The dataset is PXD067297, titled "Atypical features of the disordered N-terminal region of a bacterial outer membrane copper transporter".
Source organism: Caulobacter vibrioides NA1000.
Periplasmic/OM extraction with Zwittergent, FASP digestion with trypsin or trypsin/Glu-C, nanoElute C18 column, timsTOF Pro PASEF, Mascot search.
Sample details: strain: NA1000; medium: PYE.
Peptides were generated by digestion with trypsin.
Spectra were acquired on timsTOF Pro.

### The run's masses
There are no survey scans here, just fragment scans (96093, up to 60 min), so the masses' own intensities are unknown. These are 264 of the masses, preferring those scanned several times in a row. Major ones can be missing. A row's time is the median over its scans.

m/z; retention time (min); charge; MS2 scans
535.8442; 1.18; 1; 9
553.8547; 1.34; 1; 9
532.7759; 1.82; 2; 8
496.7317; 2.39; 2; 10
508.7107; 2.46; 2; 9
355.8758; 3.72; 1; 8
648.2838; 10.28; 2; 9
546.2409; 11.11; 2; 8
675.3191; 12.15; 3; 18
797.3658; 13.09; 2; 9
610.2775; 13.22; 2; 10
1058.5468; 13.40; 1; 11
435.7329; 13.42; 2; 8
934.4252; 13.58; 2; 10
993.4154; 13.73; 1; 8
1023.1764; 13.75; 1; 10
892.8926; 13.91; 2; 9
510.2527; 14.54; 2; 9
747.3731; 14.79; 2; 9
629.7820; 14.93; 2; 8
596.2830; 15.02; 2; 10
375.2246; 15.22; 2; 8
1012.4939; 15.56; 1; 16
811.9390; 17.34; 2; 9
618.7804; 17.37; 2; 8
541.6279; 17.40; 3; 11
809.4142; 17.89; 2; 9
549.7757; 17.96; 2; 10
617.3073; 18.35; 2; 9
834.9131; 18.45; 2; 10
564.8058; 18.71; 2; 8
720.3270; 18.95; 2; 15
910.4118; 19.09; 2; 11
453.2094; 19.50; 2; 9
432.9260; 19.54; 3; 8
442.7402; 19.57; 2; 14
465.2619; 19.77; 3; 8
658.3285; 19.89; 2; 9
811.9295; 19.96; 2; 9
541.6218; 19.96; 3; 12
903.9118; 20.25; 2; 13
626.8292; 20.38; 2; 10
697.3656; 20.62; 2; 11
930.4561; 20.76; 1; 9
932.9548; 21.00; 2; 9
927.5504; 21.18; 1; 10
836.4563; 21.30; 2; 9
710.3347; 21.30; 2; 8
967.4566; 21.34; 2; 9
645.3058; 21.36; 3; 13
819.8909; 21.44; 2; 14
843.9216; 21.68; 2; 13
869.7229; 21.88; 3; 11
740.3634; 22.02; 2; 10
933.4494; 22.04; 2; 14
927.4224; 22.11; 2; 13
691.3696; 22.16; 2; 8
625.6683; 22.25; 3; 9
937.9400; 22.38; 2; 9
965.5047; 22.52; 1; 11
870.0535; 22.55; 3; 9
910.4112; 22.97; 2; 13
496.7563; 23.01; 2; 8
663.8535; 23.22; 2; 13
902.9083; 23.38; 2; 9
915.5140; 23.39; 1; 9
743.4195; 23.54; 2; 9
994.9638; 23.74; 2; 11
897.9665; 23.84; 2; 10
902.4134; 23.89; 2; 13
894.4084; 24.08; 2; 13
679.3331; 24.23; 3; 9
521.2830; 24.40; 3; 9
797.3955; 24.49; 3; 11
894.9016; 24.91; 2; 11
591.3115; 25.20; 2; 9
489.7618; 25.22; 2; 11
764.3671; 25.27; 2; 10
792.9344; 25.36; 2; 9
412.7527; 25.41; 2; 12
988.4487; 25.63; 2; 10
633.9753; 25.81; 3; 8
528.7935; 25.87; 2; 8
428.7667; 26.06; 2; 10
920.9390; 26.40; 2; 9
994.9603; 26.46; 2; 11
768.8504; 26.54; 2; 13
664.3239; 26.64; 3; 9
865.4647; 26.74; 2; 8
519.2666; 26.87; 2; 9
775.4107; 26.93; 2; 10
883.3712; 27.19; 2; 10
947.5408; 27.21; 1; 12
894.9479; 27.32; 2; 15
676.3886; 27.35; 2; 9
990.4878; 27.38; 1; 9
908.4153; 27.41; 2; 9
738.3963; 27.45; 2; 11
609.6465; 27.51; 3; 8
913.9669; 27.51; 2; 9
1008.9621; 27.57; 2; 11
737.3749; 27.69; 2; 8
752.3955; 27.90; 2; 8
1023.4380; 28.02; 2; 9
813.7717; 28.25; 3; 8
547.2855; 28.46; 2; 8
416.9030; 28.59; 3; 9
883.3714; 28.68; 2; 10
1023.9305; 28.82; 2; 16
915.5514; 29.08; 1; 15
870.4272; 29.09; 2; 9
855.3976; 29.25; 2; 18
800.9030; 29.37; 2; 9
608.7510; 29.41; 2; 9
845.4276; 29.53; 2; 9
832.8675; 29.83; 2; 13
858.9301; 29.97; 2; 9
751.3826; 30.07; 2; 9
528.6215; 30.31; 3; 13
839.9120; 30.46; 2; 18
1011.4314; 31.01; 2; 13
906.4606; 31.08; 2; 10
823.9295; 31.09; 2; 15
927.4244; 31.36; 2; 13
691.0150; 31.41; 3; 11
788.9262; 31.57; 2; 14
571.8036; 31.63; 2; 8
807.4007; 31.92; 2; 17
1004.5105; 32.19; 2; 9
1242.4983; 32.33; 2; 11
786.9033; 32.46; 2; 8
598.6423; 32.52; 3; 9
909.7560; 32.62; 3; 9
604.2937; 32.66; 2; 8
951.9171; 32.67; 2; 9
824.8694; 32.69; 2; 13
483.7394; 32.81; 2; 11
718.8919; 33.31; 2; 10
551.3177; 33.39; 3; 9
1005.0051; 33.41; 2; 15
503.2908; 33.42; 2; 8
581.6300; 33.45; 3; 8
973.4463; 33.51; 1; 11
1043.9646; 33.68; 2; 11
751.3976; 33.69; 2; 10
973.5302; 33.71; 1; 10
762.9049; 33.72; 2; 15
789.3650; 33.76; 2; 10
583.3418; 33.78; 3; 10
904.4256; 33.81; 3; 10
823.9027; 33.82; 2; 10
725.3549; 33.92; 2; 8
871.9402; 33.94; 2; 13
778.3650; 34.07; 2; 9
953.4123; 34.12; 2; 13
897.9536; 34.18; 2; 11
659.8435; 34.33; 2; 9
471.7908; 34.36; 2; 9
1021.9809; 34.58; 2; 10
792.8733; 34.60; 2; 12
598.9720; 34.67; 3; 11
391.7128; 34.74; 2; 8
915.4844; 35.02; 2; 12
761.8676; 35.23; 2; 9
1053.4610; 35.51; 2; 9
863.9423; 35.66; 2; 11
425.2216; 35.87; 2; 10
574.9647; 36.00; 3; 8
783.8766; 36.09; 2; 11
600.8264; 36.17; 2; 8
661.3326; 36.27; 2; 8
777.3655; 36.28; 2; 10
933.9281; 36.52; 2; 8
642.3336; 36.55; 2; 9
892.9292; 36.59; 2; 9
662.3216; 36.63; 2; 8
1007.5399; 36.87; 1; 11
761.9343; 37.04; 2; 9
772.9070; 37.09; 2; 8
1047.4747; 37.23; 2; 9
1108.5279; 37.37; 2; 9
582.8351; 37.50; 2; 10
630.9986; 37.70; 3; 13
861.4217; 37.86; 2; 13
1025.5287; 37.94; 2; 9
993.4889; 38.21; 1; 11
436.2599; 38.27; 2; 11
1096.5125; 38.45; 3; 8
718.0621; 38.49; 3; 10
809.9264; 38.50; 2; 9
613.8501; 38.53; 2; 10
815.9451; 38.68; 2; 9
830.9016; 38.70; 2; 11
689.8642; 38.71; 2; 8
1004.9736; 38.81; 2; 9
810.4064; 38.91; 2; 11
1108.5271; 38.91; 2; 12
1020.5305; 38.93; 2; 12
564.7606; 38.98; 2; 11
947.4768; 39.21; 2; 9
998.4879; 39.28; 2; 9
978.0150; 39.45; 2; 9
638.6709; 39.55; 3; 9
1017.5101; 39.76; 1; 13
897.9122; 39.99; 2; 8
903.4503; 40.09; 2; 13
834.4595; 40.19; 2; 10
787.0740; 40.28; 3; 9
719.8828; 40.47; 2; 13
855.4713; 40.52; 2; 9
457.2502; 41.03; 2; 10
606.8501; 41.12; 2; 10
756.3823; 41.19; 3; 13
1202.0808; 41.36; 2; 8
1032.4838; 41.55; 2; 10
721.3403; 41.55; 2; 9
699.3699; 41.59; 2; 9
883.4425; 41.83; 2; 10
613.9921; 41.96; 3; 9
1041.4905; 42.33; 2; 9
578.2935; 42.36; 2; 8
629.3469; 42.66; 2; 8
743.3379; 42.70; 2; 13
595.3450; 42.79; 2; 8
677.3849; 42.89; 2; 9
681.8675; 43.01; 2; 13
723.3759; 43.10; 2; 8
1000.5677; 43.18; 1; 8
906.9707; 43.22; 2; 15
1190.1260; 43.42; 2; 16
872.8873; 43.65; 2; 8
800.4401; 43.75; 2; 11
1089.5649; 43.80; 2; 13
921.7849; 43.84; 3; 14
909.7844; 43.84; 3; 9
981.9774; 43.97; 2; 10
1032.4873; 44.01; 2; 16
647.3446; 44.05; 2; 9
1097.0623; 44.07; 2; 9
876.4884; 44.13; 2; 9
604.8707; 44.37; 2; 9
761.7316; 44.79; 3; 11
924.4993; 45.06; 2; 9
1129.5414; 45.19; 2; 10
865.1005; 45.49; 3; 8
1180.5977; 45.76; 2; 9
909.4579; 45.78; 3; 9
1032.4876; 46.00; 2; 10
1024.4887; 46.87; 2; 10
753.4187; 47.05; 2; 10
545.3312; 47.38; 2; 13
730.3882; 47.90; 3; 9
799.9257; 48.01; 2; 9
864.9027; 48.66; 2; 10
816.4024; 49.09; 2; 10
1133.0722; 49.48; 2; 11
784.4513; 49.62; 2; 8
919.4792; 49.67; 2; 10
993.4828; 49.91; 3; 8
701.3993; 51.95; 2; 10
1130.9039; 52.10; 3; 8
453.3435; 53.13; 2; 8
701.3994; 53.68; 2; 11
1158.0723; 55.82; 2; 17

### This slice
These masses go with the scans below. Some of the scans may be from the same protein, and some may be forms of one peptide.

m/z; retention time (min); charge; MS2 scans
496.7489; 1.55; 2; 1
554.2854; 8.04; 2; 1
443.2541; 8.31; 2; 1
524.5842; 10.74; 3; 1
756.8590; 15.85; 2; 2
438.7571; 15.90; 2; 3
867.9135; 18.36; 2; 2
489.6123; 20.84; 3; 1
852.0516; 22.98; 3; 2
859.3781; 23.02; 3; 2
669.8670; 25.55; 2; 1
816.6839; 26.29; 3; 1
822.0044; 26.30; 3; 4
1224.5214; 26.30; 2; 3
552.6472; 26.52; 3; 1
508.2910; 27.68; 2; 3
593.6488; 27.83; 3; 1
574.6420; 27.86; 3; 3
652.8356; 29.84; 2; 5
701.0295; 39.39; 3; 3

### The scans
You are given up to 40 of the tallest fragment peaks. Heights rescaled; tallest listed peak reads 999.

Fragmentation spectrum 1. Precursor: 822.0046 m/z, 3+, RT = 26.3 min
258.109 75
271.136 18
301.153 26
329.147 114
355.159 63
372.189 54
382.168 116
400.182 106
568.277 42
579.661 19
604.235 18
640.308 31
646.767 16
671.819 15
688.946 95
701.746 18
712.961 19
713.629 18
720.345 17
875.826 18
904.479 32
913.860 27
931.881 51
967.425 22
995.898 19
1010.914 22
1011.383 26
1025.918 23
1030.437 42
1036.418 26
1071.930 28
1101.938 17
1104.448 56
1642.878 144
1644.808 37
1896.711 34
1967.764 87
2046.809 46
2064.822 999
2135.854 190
Proposed peptides:
1. AGEAAPAAAETPAEEAPAAETEEGEG, carrying a potassium ion in place of a proton (+37.956 Da) at an undetermined site	40%
Source protein: Large ribosomal subunit protein uL3 (rplC, Q9A8V3), if the peptide is right
Peaks accounted for: 258.109 [b3] | 329.147 [b4] | 372.189 [a5] | 382.168 [b5-H2O] | 400.182 [b5] | 568.277 [b7] | 1896.711 [y19] | 1967.764 [y20] | 2046.809 [y21-H2O] | 2064.822 [y21] | 2135.854 [y22]

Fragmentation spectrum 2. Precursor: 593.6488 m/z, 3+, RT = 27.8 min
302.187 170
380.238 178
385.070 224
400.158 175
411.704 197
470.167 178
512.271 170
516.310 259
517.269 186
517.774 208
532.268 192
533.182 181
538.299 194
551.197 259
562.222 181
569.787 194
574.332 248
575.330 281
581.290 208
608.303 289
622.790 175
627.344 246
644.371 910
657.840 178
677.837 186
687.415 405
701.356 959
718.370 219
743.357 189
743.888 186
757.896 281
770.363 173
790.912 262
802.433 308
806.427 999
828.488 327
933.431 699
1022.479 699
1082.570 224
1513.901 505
Proposed peptides:
1. TVEK[Carbamidomethyl]DGYTALQLGAGAK	25%
2. [Carbamidomethyl]-TVEKDGYTALQLGAGAK	15%
Positional isomers that this scan does not fully resolve.
Source protein: Large ribosomal subunit protein uL3 (rplC, Q9A8V3), if the peptide is right
Fragments explained for the leading candidate: 516.310 [y6] | 538.299 [y11-NH3++] | 627.344 [y7-NH3] | 644.371 [y7] | 743.888 [b14-H2O++] | 828.488 [y9] | 933.431 [b8-H2O] | 1022.479 [b9]

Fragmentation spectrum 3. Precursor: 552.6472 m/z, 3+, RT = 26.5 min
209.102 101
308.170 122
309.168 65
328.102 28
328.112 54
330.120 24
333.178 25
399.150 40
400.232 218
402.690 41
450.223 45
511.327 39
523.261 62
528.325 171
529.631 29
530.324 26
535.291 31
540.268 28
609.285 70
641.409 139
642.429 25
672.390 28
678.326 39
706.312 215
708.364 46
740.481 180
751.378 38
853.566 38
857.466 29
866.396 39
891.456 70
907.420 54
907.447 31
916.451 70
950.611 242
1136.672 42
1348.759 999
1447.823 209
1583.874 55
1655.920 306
Proposed peptides:
1. AHVPDDAPIVLKPGAR	99%
Source protein: Deoxyuridine 5'-triphosphate nucleotidohydrolase (dut, B8GVZ0)
Peaks accounted for: 209.102 [b2] | 308.170 [b3] | 328.112 [internal PDD] | 399.150 [internal PDDA] | 400.232 [y4] | 511.327 [y10++] | 528.325 [y5] | 609.285 [internal PDDAPI] | 641.409 [y6] | 706.312 [b7] | 740.481 [y7] | 853.566 [y8] | 916.451 [b9] | 950.611 [y9] | 1136.672 [y11] | 1348.759 [y13] | 1447.823 [y14] | 1655.920 [p]

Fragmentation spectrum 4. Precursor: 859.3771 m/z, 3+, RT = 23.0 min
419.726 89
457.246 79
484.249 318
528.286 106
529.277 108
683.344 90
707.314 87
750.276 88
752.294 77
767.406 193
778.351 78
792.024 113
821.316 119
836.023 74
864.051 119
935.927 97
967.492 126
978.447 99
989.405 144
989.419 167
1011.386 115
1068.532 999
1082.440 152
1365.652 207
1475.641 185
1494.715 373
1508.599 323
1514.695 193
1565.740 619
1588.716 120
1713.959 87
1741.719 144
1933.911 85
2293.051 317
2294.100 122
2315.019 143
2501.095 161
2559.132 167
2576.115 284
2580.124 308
Proposed peptides: unassigned

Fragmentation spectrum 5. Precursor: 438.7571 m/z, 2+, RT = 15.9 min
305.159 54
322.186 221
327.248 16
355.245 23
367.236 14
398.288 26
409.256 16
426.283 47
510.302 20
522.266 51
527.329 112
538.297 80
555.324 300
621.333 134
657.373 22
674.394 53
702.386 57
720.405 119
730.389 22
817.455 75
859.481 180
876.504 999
Proposed peptides:
1. RVVAEFR	99%
Source protein: Large ribosomal subunit protein uL3 (rplC, Q9A8V3)
Peaks accounted for: 305.159 [y2-NH3] | 322.186 [y2] | 327.248 [a3] | 355.245 [b3] | 398.288 [a4] | 409.256 [b4-NH3] | 426.283 [b4] | 522.266 [y4] | 527.329 [a5] | 538.297 [b5-NH3] | 555.324 [b5] | 621.333 [y5] | 674.394 [a6] | 702.386 [b6] | 720.405 [y6] | 876.504 [p]

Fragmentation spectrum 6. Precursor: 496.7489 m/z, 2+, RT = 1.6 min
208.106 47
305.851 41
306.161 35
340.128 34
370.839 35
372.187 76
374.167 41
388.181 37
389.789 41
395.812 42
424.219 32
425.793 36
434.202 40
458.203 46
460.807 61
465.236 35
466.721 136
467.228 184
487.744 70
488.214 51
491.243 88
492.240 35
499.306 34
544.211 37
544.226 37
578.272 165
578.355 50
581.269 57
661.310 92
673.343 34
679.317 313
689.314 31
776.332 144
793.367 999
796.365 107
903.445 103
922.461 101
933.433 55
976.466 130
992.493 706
Proposed peptides:
1. AKNTSNAMR	99%
Source protein: Large ribosomal subunit protein uL3 (rplC, Q9A8V3)
Peaks accounted for: 306.161 [y2] | 374.167 [internal TSNA] | 388.181 [y7-H2O++] | 487.744 [p-H2O++] | 491.243 [y4] | 578.272 [y5] | 661.310 [y6-H2O] | 679.317 [y6] | 776.332 [y7-NH3] | 793.367 [y7] | 903.445 [y8-H2O] | 992.493 [p]

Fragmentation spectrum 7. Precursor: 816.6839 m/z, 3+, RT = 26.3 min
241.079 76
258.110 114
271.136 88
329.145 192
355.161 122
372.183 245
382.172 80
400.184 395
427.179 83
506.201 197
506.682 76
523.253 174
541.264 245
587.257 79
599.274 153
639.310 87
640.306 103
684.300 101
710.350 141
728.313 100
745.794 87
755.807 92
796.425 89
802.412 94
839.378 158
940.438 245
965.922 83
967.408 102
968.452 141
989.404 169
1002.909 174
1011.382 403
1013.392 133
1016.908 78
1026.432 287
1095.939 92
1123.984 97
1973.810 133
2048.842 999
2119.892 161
Proposed peptides:
1. AGEAAPAAAETPAEEAPAAETEEGEG, carrying a sodium ion in place of a proton (+21.982 Da) at an undetermined site	40%
Source protein: Large ribosomal subunit protein uL3 (rplC, Q9A8V3), if the peptide is right
Peaks accounted for: 258.110 [b3] | 329.145 [b4] | 382.172 [b5-H2O] | 400.184 [b5] | 427.179 [internal PAEE] | 541.264 [internal PAAAET] | 639.310 [b8] | 710.350 [b9] | 839.378 [b10] | 940.438 [b11] | 1011.382 [y10] | 2048.842 [y21] | 2119.892 [y22]

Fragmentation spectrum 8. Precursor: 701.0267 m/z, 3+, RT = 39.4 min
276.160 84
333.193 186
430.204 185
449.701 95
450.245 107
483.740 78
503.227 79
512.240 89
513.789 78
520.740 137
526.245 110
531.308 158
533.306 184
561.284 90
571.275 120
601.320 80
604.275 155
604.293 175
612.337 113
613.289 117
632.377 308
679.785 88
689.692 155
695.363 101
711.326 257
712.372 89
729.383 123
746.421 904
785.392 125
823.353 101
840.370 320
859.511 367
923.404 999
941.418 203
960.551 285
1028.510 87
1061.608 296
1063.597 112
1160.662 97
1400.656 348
Proposed peptides:
1. M[Oxidation]AGHLGQETVTTLNVTVWK	99%
Source protein: Large ribosomal subunit protein uL3 (rplC, Q9A8V3)
Peaks accounted for: 333.193 [y2] | 512.240 [b10-NH3++] | 520.740 [b10++] | 526.245 [b5] | 531.308 [y9++] | 533.306 [y4] | 571.275 [b11++] | 613.289 [b12-NH3++] | 632.377 [y5] | 695.363 [p-NH3+++] | 711.326 [b7] | 729.383 [y6-NH3] | 746.421 [y6] | 823.353 [b8-NH3] | 840.370 [b8] | 859.511 [y7] | 923.404 [b9-H2O] | 941.418 [b9] | 960.551 [y8] | 1061.608 [y9] | 1160.662 [y10]

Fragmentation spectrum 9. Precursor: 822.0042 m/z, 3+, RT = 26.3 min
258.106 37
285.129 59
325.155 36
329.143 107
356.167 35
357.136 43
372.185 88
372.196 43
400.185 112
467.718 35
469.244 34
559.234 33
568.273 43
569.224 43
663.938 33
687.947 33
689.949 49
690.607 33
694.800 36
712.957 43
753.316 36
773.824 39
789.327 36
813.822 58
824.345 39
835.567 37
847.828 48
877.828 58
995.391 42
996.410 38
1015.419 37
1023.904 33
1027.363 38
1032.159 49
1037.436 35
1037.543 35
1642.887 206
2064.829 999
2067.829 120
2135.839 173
Proposed peptides:
1. AGEAAPAAAETPAEEAPAAETEEGEG + a potassium ion in place of a proton (+37.956 Da) (site open)	40%
Source protein: Large ribosomal subunit protein uL3 (rplC, Q9A8V3), if the peptide is right
Peaks accounted for: 258.106 [b3] | 329.143 [b4] | 372.185 [a5] | 400.185 [b5] | 568.273 [b7] | 1027.363 [y10] | 2064.829 [y21] | 2135.839 [y22]

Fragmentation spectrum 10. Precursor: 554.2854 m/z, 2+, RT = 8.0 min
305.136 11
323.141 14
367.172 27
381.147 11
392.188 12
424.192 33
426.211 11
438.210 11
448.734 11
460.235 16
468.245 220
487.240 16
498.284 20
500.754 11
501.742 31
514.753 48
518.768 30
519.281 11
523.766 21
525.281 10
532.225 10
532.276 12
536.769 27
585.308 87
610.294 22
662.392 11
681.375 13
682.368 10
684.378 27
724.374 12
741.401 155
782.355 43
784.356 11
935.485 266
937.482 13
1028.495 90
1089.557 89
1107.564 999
Proposed peptides:
1. ATH[Carbamidomethyl]GVSVSHR	90%
Source protein: Large ribosomal subunit protein uL3 (rplC, Q9A8V3)
Peaks accounted for: 367.172 [b3] | 424.192 [b4] | 438.210 [internal H[Carbamidomethyl]GVS] | 468.245 [y8++] | 498.284 [y4] | 518.768 [y9++] | 585.308 [y5] | 610.294 [b6] | 684.378 [y6] | 724.374 [y7-NH3] | 741.401 [y7] | 935.485 [y8] | 1107.564 [p]

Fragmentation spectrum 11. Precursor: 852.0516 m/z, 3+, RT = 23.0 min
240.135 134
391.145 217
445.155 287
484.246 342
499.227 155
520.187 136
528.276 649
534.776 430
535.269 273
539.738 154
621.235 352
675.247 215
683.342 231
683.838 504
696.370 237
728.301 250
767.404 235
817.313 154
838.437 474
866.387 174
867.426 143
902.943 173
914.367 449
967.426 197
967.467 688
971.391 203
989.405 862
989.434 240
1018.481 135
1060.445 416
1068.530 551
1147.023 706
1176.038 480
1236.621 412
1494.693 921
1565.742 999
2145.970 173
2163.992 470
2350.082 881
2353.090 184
Proposed peptides:
1. KAGEAAPAAAETPAEEAPAAETEEGEG	99%
Source protein: Large ribosomal subunit protein uL3 (rplC, Q9A8V3)
Peaks accounted for: 240.135 [b3-NH3] | 391.145 [y4] | 445.155 [internal EEGE] | 484.246 [b11++] | 520.187 [y5] | 528.276 [b6] | 534.776 [b12++] | 621.235 [y6] | 683.342 [b15++] | 696.370 [b8] | 767.404 [b9] | 838.437 [b10] | 867.426 [b19++] | 902.943 [b20++] | 967.467 [b11] | 971.391 [y10-H2O] | 989.405 [y10] | 1060.445 [y11] | 1068.530 [b12] | 1147.023 [b24++] | 1236.621 [b14] | 1494.693 [b16] | 1565.742 [b17] | 2145.970 [b23-H2O] | 2163.992 [b23] | 2350.082 [b25]

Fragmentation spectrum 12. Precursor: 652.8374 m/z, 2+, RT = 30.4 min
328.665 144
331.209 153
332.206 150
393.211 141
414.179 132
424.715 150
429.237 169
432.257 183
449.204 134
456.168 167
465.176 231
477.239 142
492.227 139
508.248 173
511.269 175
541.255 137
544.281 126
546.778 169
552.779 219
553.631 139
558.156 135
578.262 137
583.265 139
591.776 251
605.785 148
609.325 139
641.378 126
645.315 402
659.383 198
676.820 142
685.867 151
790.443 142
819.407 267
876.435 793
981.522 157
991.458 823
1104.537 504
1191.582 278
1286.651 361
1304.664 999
Proposed peptides:
1. LSLDGC[Carbamidomethyl]QVTGVR	99%
Source protein: Large ribosomal subunit protein uL3 (rplC, Q9A8V3)
Peaks accounted for: 331.209 [y3] | 429.237 [b4] | 432.257 [y4] | 552.779 [y10++] | 641.378 [y6-H2O] | 659.383 [y6] | 819.407 [y7] | 876.435 [y8] | 991.458 [y9] | 1104.537 [y10] | 1191.582 [y11] | 1304.664 [p]

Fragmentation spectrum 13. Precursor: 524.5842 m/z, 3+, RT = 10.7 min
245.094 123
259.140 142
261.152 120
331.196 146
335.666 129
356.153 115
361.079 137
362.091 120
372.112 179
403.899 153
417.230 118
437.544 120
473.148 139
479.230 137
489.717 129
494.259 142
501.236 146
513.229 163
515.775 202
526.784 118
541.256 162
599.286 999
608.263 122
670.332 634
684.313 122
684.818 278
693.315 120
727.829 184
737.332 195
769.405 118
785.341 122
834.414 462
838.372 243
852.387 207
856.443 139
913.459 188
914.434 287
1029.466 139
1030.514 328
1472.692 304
Proposed peptides:
1. VSGQTADGSVASAHER	90%
Source protein: Protein-glutamine gamma-glutamyltransferase-like C-terminal domain-containing protein (CCNA_03887, A0A0H3IA71)
Peaks accounted for: 335.666 [y6++] | 494.259 [y4-H2O] | 541.256 [y11-H2O++] | 599.286 [y5] | 670.332 [y6] | 684.313 [y14-H2O++] | 684.818 [y14-NH3++] | 693.315 [y14++] | 727.829 [y15-H2O++] | 769.405 [y7] | 785.341 [b9-H2O] | 856.443 [y8] | 913.459 [y9] | 1472.692 [y15]

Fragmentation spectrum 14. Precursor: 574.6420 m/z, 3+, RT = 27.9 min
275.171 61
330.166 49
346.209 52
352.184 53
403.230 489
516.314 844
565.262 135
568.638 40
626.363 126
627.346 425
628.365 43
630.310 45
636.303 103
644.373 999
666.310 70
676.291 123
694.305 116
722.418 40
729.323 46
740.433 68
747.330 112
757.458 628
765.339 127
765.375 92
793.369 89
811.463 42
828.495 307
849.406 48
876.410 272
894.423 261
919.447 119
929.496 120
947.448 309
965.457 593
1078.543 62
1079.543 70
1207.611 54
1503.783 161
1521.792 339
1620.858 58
Proposed peptides:
1. TVEKDGYTALQLGAGAK	99%
Source protein: Large ribosomal subunit protein uL3 (rplC, Q9A8V3)
Peaks accounted for: 275.171 [y3] | 330.166 [b3] | 346.209 [y4] | 403.230 [y5] | 516.314 [y6] | 568.638 [p-H2O+++] | 627.346 [y7-NH3] | 630.310 [b6] | 644.373 [y7] | 740.433 [y8-NH3] | 757.458 [y8] | 765.375 [a7] | 793.369 [b7] | 811.463 [y9-NH3] | 828.495 [y9] | 876.410 [b8-H2O] | 894.423 [b8] | 947.448 [b9-H2O] | 965.457 [b9] | 1078.543 [b10] | 1079.543 [b10 M+1] | 1503.783 [y15-H2O] | 1521.792 [y15] | 1620.858 [y16]

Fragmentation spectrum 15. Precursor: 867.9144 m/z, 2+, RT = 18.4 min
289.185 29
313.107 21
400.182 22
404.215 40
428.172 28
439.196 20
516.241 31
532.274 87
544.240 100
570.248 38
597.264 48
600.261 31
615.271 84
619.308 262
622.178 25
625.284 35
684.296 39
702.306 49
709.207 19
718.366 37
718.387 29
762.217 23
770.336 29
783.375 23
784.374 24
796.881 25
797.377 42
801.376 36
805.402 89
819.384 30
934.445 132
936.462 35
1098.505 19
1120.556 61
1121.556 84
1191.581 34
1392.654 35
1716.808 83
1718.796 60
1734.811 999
Proposed peptides: none found

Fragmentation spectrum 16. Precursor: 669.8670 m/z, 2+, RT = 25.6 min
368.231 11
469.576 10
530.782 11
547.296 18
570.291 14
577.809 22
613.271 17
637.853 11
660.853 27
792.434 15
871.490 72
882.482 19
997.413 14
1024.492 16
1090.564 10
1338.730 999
Proposed peptides:
1. ALPADAPRPGAFR	90%
Source protein: Large ribosomal subunit protein uL3 (rplC, Q9A8V3)
Peaks accounted for: 547.296 [y5] | 577.809 [y11++] | 660.853 [p-H2O++] | 792.434 [b8] | 871.490 [y8] | 1338.730 [p]

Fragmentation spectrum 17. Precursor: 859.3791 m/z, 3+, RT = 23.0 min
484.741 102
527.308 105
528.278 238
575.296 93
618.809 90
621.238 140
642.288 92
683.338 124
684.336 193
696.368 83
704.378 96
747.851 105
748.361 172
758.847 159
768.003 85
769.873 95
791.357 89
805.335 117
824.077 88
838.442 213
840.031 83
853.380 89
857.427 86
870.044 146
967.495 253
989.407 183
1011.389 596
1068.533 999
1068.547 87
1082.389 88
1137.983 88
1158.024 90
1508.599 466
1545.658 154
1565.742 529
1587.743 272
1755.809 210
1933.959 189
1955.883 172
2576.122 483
Proposed peptides:
1. KAGEAAPAAAETPAEEAPAAETEEGEG with a sodium ion in place of a proton (+21.982 Da) (unlocalised)	40%
Source protein: Large ribosomal subunit protein uL3 (rplC, Q9A8V3), if the peptide is right
Peaks accounted for: 528.278 [b6] | 618.809 [b14++] | 621.238 [y6] | 683.338 [b15++] | 696.368 [b8] | 758.847 [b16++] | 838.442 [b10] | 853.380 [p-H2O+++] | 967.495 [b11] | 989.407 [y10] | 1068.533 [b12] | 1158.024 [b24++] | 1508.599 [y15] | 1587.743 [b17] | 1755.809 [b19] | 1955.883 [b21] | 2576.122 [p]

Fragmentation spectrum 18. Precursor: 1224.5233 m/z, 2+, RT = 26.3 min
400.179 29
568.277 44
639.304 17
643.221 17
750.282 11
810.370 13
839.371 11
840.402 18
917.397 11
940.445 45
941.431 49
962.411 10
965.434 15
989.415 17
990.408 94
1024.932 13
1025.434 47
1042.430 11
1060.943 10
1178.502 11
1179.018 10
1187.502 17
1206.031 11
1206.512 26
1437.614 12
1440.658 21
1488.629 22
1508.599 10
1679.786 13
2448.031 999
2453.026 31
Proposed peptides:
1. AGEAAPAAAETPAEEAPAAETEEGEG with a sodium ion in place of a proton (+21.982 Da) (unlocalised)	40%
Source protein: Large ribosomal subunit protein uL3 (rplC, Q9A8V3), if the peptide is right
Peaks accounted for: 400.179 [b5] | 568.277 [b7] | 639.304 [b8] | 643.221 [y6] | 940.445 [b11] | 1508.599 [y15] | 2448.031 [p]

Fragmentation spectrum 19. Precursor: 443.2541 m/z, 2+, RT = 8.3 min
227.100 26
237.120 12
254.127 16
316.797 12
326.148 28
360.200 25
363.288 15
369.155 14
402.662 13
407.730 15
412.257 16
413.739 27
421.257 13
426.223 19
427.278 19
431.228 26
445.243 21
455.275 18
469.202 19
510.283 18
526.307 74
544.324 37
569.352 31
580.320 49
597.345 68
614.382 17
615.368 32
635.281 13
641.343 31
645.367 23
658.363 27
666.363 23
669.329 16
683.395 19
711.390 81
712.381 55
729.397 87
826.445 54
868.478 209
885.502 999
Proposed peptides:
1. RANIAANR	99%
Source protein: UrcA family protein (CCNA_01185, A0A0H3C7I4)
Peaks accounted for: 360.200 [y3] | 427.278 [a4] | 431.228 [y4] | 455.275 [b4] | 526.307 [b5] | 544.324 [y5] | 569.352 [a6] | 580.320 [b6-NH3] | 597.345 [b6] | 641.343 [y6-NH3] | 658.363 [y6] | 683.395 [a7] | 711.390 [b7] | 712.381 [y7-NH3] | 729.397 [y7] | 885.502 [p]

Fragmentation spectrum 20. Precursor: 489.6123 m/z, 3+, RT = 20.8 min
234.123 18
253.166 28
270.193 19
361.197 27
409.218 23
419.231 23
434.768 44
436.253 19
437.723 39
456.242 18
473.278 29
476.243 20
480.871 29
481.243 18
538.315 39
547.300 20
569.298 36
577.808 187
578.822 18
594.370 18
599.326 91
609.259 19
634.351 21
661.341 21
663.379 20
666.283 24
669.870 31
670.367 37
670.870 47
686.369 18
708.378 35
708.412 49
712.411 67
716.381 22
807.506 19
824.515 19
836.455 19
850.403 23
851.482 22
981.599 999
Proposed peptides:
1. KALPADAPRPGAFR	90%
Source protein: Large ribosomal subunit protein uL3 (rplC, Q9A8V3)
Peaks accounted for: 436.253 [y8++] | 547.300 [y5] | 569.298 [y11-NH3++] | 577.808 [y11++] | 634.351 [y12++] | 669.870 [y13++] | 670.367 [y13++ M+1] | 670.870 [y13++ M+2] | 686.369 [y6-NH3]

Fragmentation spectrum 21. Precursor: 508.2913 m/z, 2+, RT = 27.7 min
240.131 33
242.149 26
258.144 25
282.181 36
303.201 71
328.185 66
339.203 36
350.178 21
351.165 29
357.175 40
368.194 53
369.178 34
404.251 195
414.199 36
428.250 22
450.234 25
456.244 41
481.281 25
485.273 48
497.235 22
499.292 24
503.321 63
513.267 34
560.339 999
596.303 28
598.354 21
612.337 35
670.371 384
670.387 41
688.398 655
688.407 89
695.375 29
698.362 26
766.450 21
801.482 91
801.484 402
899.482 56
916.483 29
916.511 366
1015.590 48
Proposed peptides:
1. VDIQGVTVGK	99%
Source protein: Large ribosomal subunit protein uL3 (rplC, Q9A8V3)
Peaks accounted for: 242.149 [internal IQ] | 258.144 [internal GVT] | 303.201 [y3] | 328.185 [b3] | 357.175 [internal DIQ] | 404.251 [y4] | 414.199 [internal DIQG] | 428.250 [a4] | 456.244 [b4] | 485.273 [a5] | 499.292 [p-H2O++] | 503.321 [y5] | 513.267 [b5] | 560.339 [y6] | 612.337 [b6] | 670.387 [y7-H2O] | 688.398 [y7] | 695.375 [b7-H2O] | 801.482 [y8] | 899.482 [y9-NH3] | 916.511 [y9]

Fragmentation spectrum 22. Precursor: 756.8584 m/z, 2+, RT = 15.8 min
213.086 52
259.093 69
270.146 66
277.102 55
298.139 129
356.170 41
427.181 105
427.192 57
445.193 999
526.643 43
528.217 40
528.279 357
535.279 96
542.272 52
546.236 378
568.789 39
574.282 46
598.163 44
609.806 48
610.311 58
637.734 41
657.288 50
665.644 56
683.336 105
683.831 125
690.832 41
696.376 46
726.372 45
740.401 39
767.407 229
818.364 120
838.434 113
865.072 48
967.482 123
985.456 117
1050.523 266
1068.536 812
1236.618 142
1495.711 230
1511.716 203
Compared with scan 11, this peptide measures about 1041.43 Da lighter. Recurring here: scan 11's b6, b8, b9, b10, b11, b12, b14 and b15++.
Proposed peptides:
1. KAGEAAPAAAETPAEE	99%
Source protein: Large ribosomal subunit protein uL3 (rplC, Q9A8V3)
Peaks accounted for: 259.093 [y2-H2O] | 270.146 [internal TPA] | 277.102 [y2] | 298.139 [internal PAE] | 427.181 [y4-H2O] | 445.193 [y4] | 528.279 [b6] | 546.236 [y5] | 574.282 [b13-H2O++] | 609.806 [b14-H2O++] | 610.311 [b14-NH3++] | 683.336 [b15++] | 696.376 [b8] | 767.407 [b9] | 838.434 [b10] | 967.482 [b11] | 985.456 [y10] | 1050.523 [b12-H2O] | 1068.536 [b12] | 1236.618 [b14]

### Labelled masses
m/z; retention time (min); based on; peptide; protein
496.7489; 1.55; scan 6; AKNTSNAMR; rplC
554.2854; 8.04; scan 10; ATH[Carbamidomethyl]GVSVSHR; rplC
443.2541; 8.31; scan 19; RANIAANR; UrcA family protein (A0A0H3C7I4)
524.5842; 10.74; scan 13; VSGQTADGSVASAHER; Protein-glutamine gamma-glutamyltransferase-like C-terminal domain-containing protein (A0A0H3IA71)
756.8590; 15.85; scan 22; KAGEAAPAAAETPAEE; rplC
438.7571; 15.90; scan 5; RVVAEFR; rplC
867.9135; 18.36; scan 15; unknown; -
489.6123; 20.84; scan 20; KALPADAPRPGAFR; rplC
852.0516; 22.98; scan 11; KAGEAAPAAAETPAEEAPAAETEEGEG; rplC
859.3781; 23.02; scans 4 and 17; KAGEAAPAAAETPAEEAPAAETEEGEG and a sodium ion in place of a proton (+21.982 Da), position not fixed by the fragments (only a guess); rplC, if the peptide is right
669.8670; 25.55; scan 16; ALPADAPRPGAFR; rplC
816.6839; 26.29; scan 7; AGEAAPAAAETPAEEAPAAETEEGEG with a sodium ion in place of a proton (+21.982 Da); the site is not settled (only a guess); rplC, if the peptide is right
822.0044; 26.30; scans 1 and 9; AGEAAPAAAETPAEEAPAAETEEGEG and a potassium ion in place of a proton (+37.956 Da), position not fixed by the fragments (only a guess); rplC, if the peptide is right
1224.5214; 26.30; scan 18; AGEAAPAAAETPAEEAPAAETEEGEG and a sodium ion in place of a proton (+21.982 Da), position not fixed by the fragments (only a guess); rplC, if the peptide is right
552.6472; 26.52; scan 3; AHVPDDAPIVLKPGAR; dut
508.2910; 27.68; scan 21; VDIQGVTVGK; rplC
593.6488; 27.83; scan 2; TVEK[Carbamidomethyl]DGYTALQLGAGAK (only a guess); rplC, if the peptide is right
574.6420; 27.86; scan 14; TVEKDGYTALQLGAGAK; rplC
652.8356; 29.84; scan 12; LSLDGC[Carbamidomethyl]QVTGVR; rplC
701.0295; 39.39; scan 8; M[Oxidation]AGHLGQETVTTLNVTVWK; rplC

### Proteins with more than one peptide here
- Scans 5, 6, 8, 10, 11, 12, 14, 16, 20, 21 and 22: 11 peptides of Large ribosomal subunit protein uL3 (rplC, Q9A8V3). These scans cover residues 33-61, 63-71, 83-89, 113-122, 138-147, 167-185 and 215-255 of its 255 residues. Scans 1, 2, 7, 9, 17 and 18 may belong here too.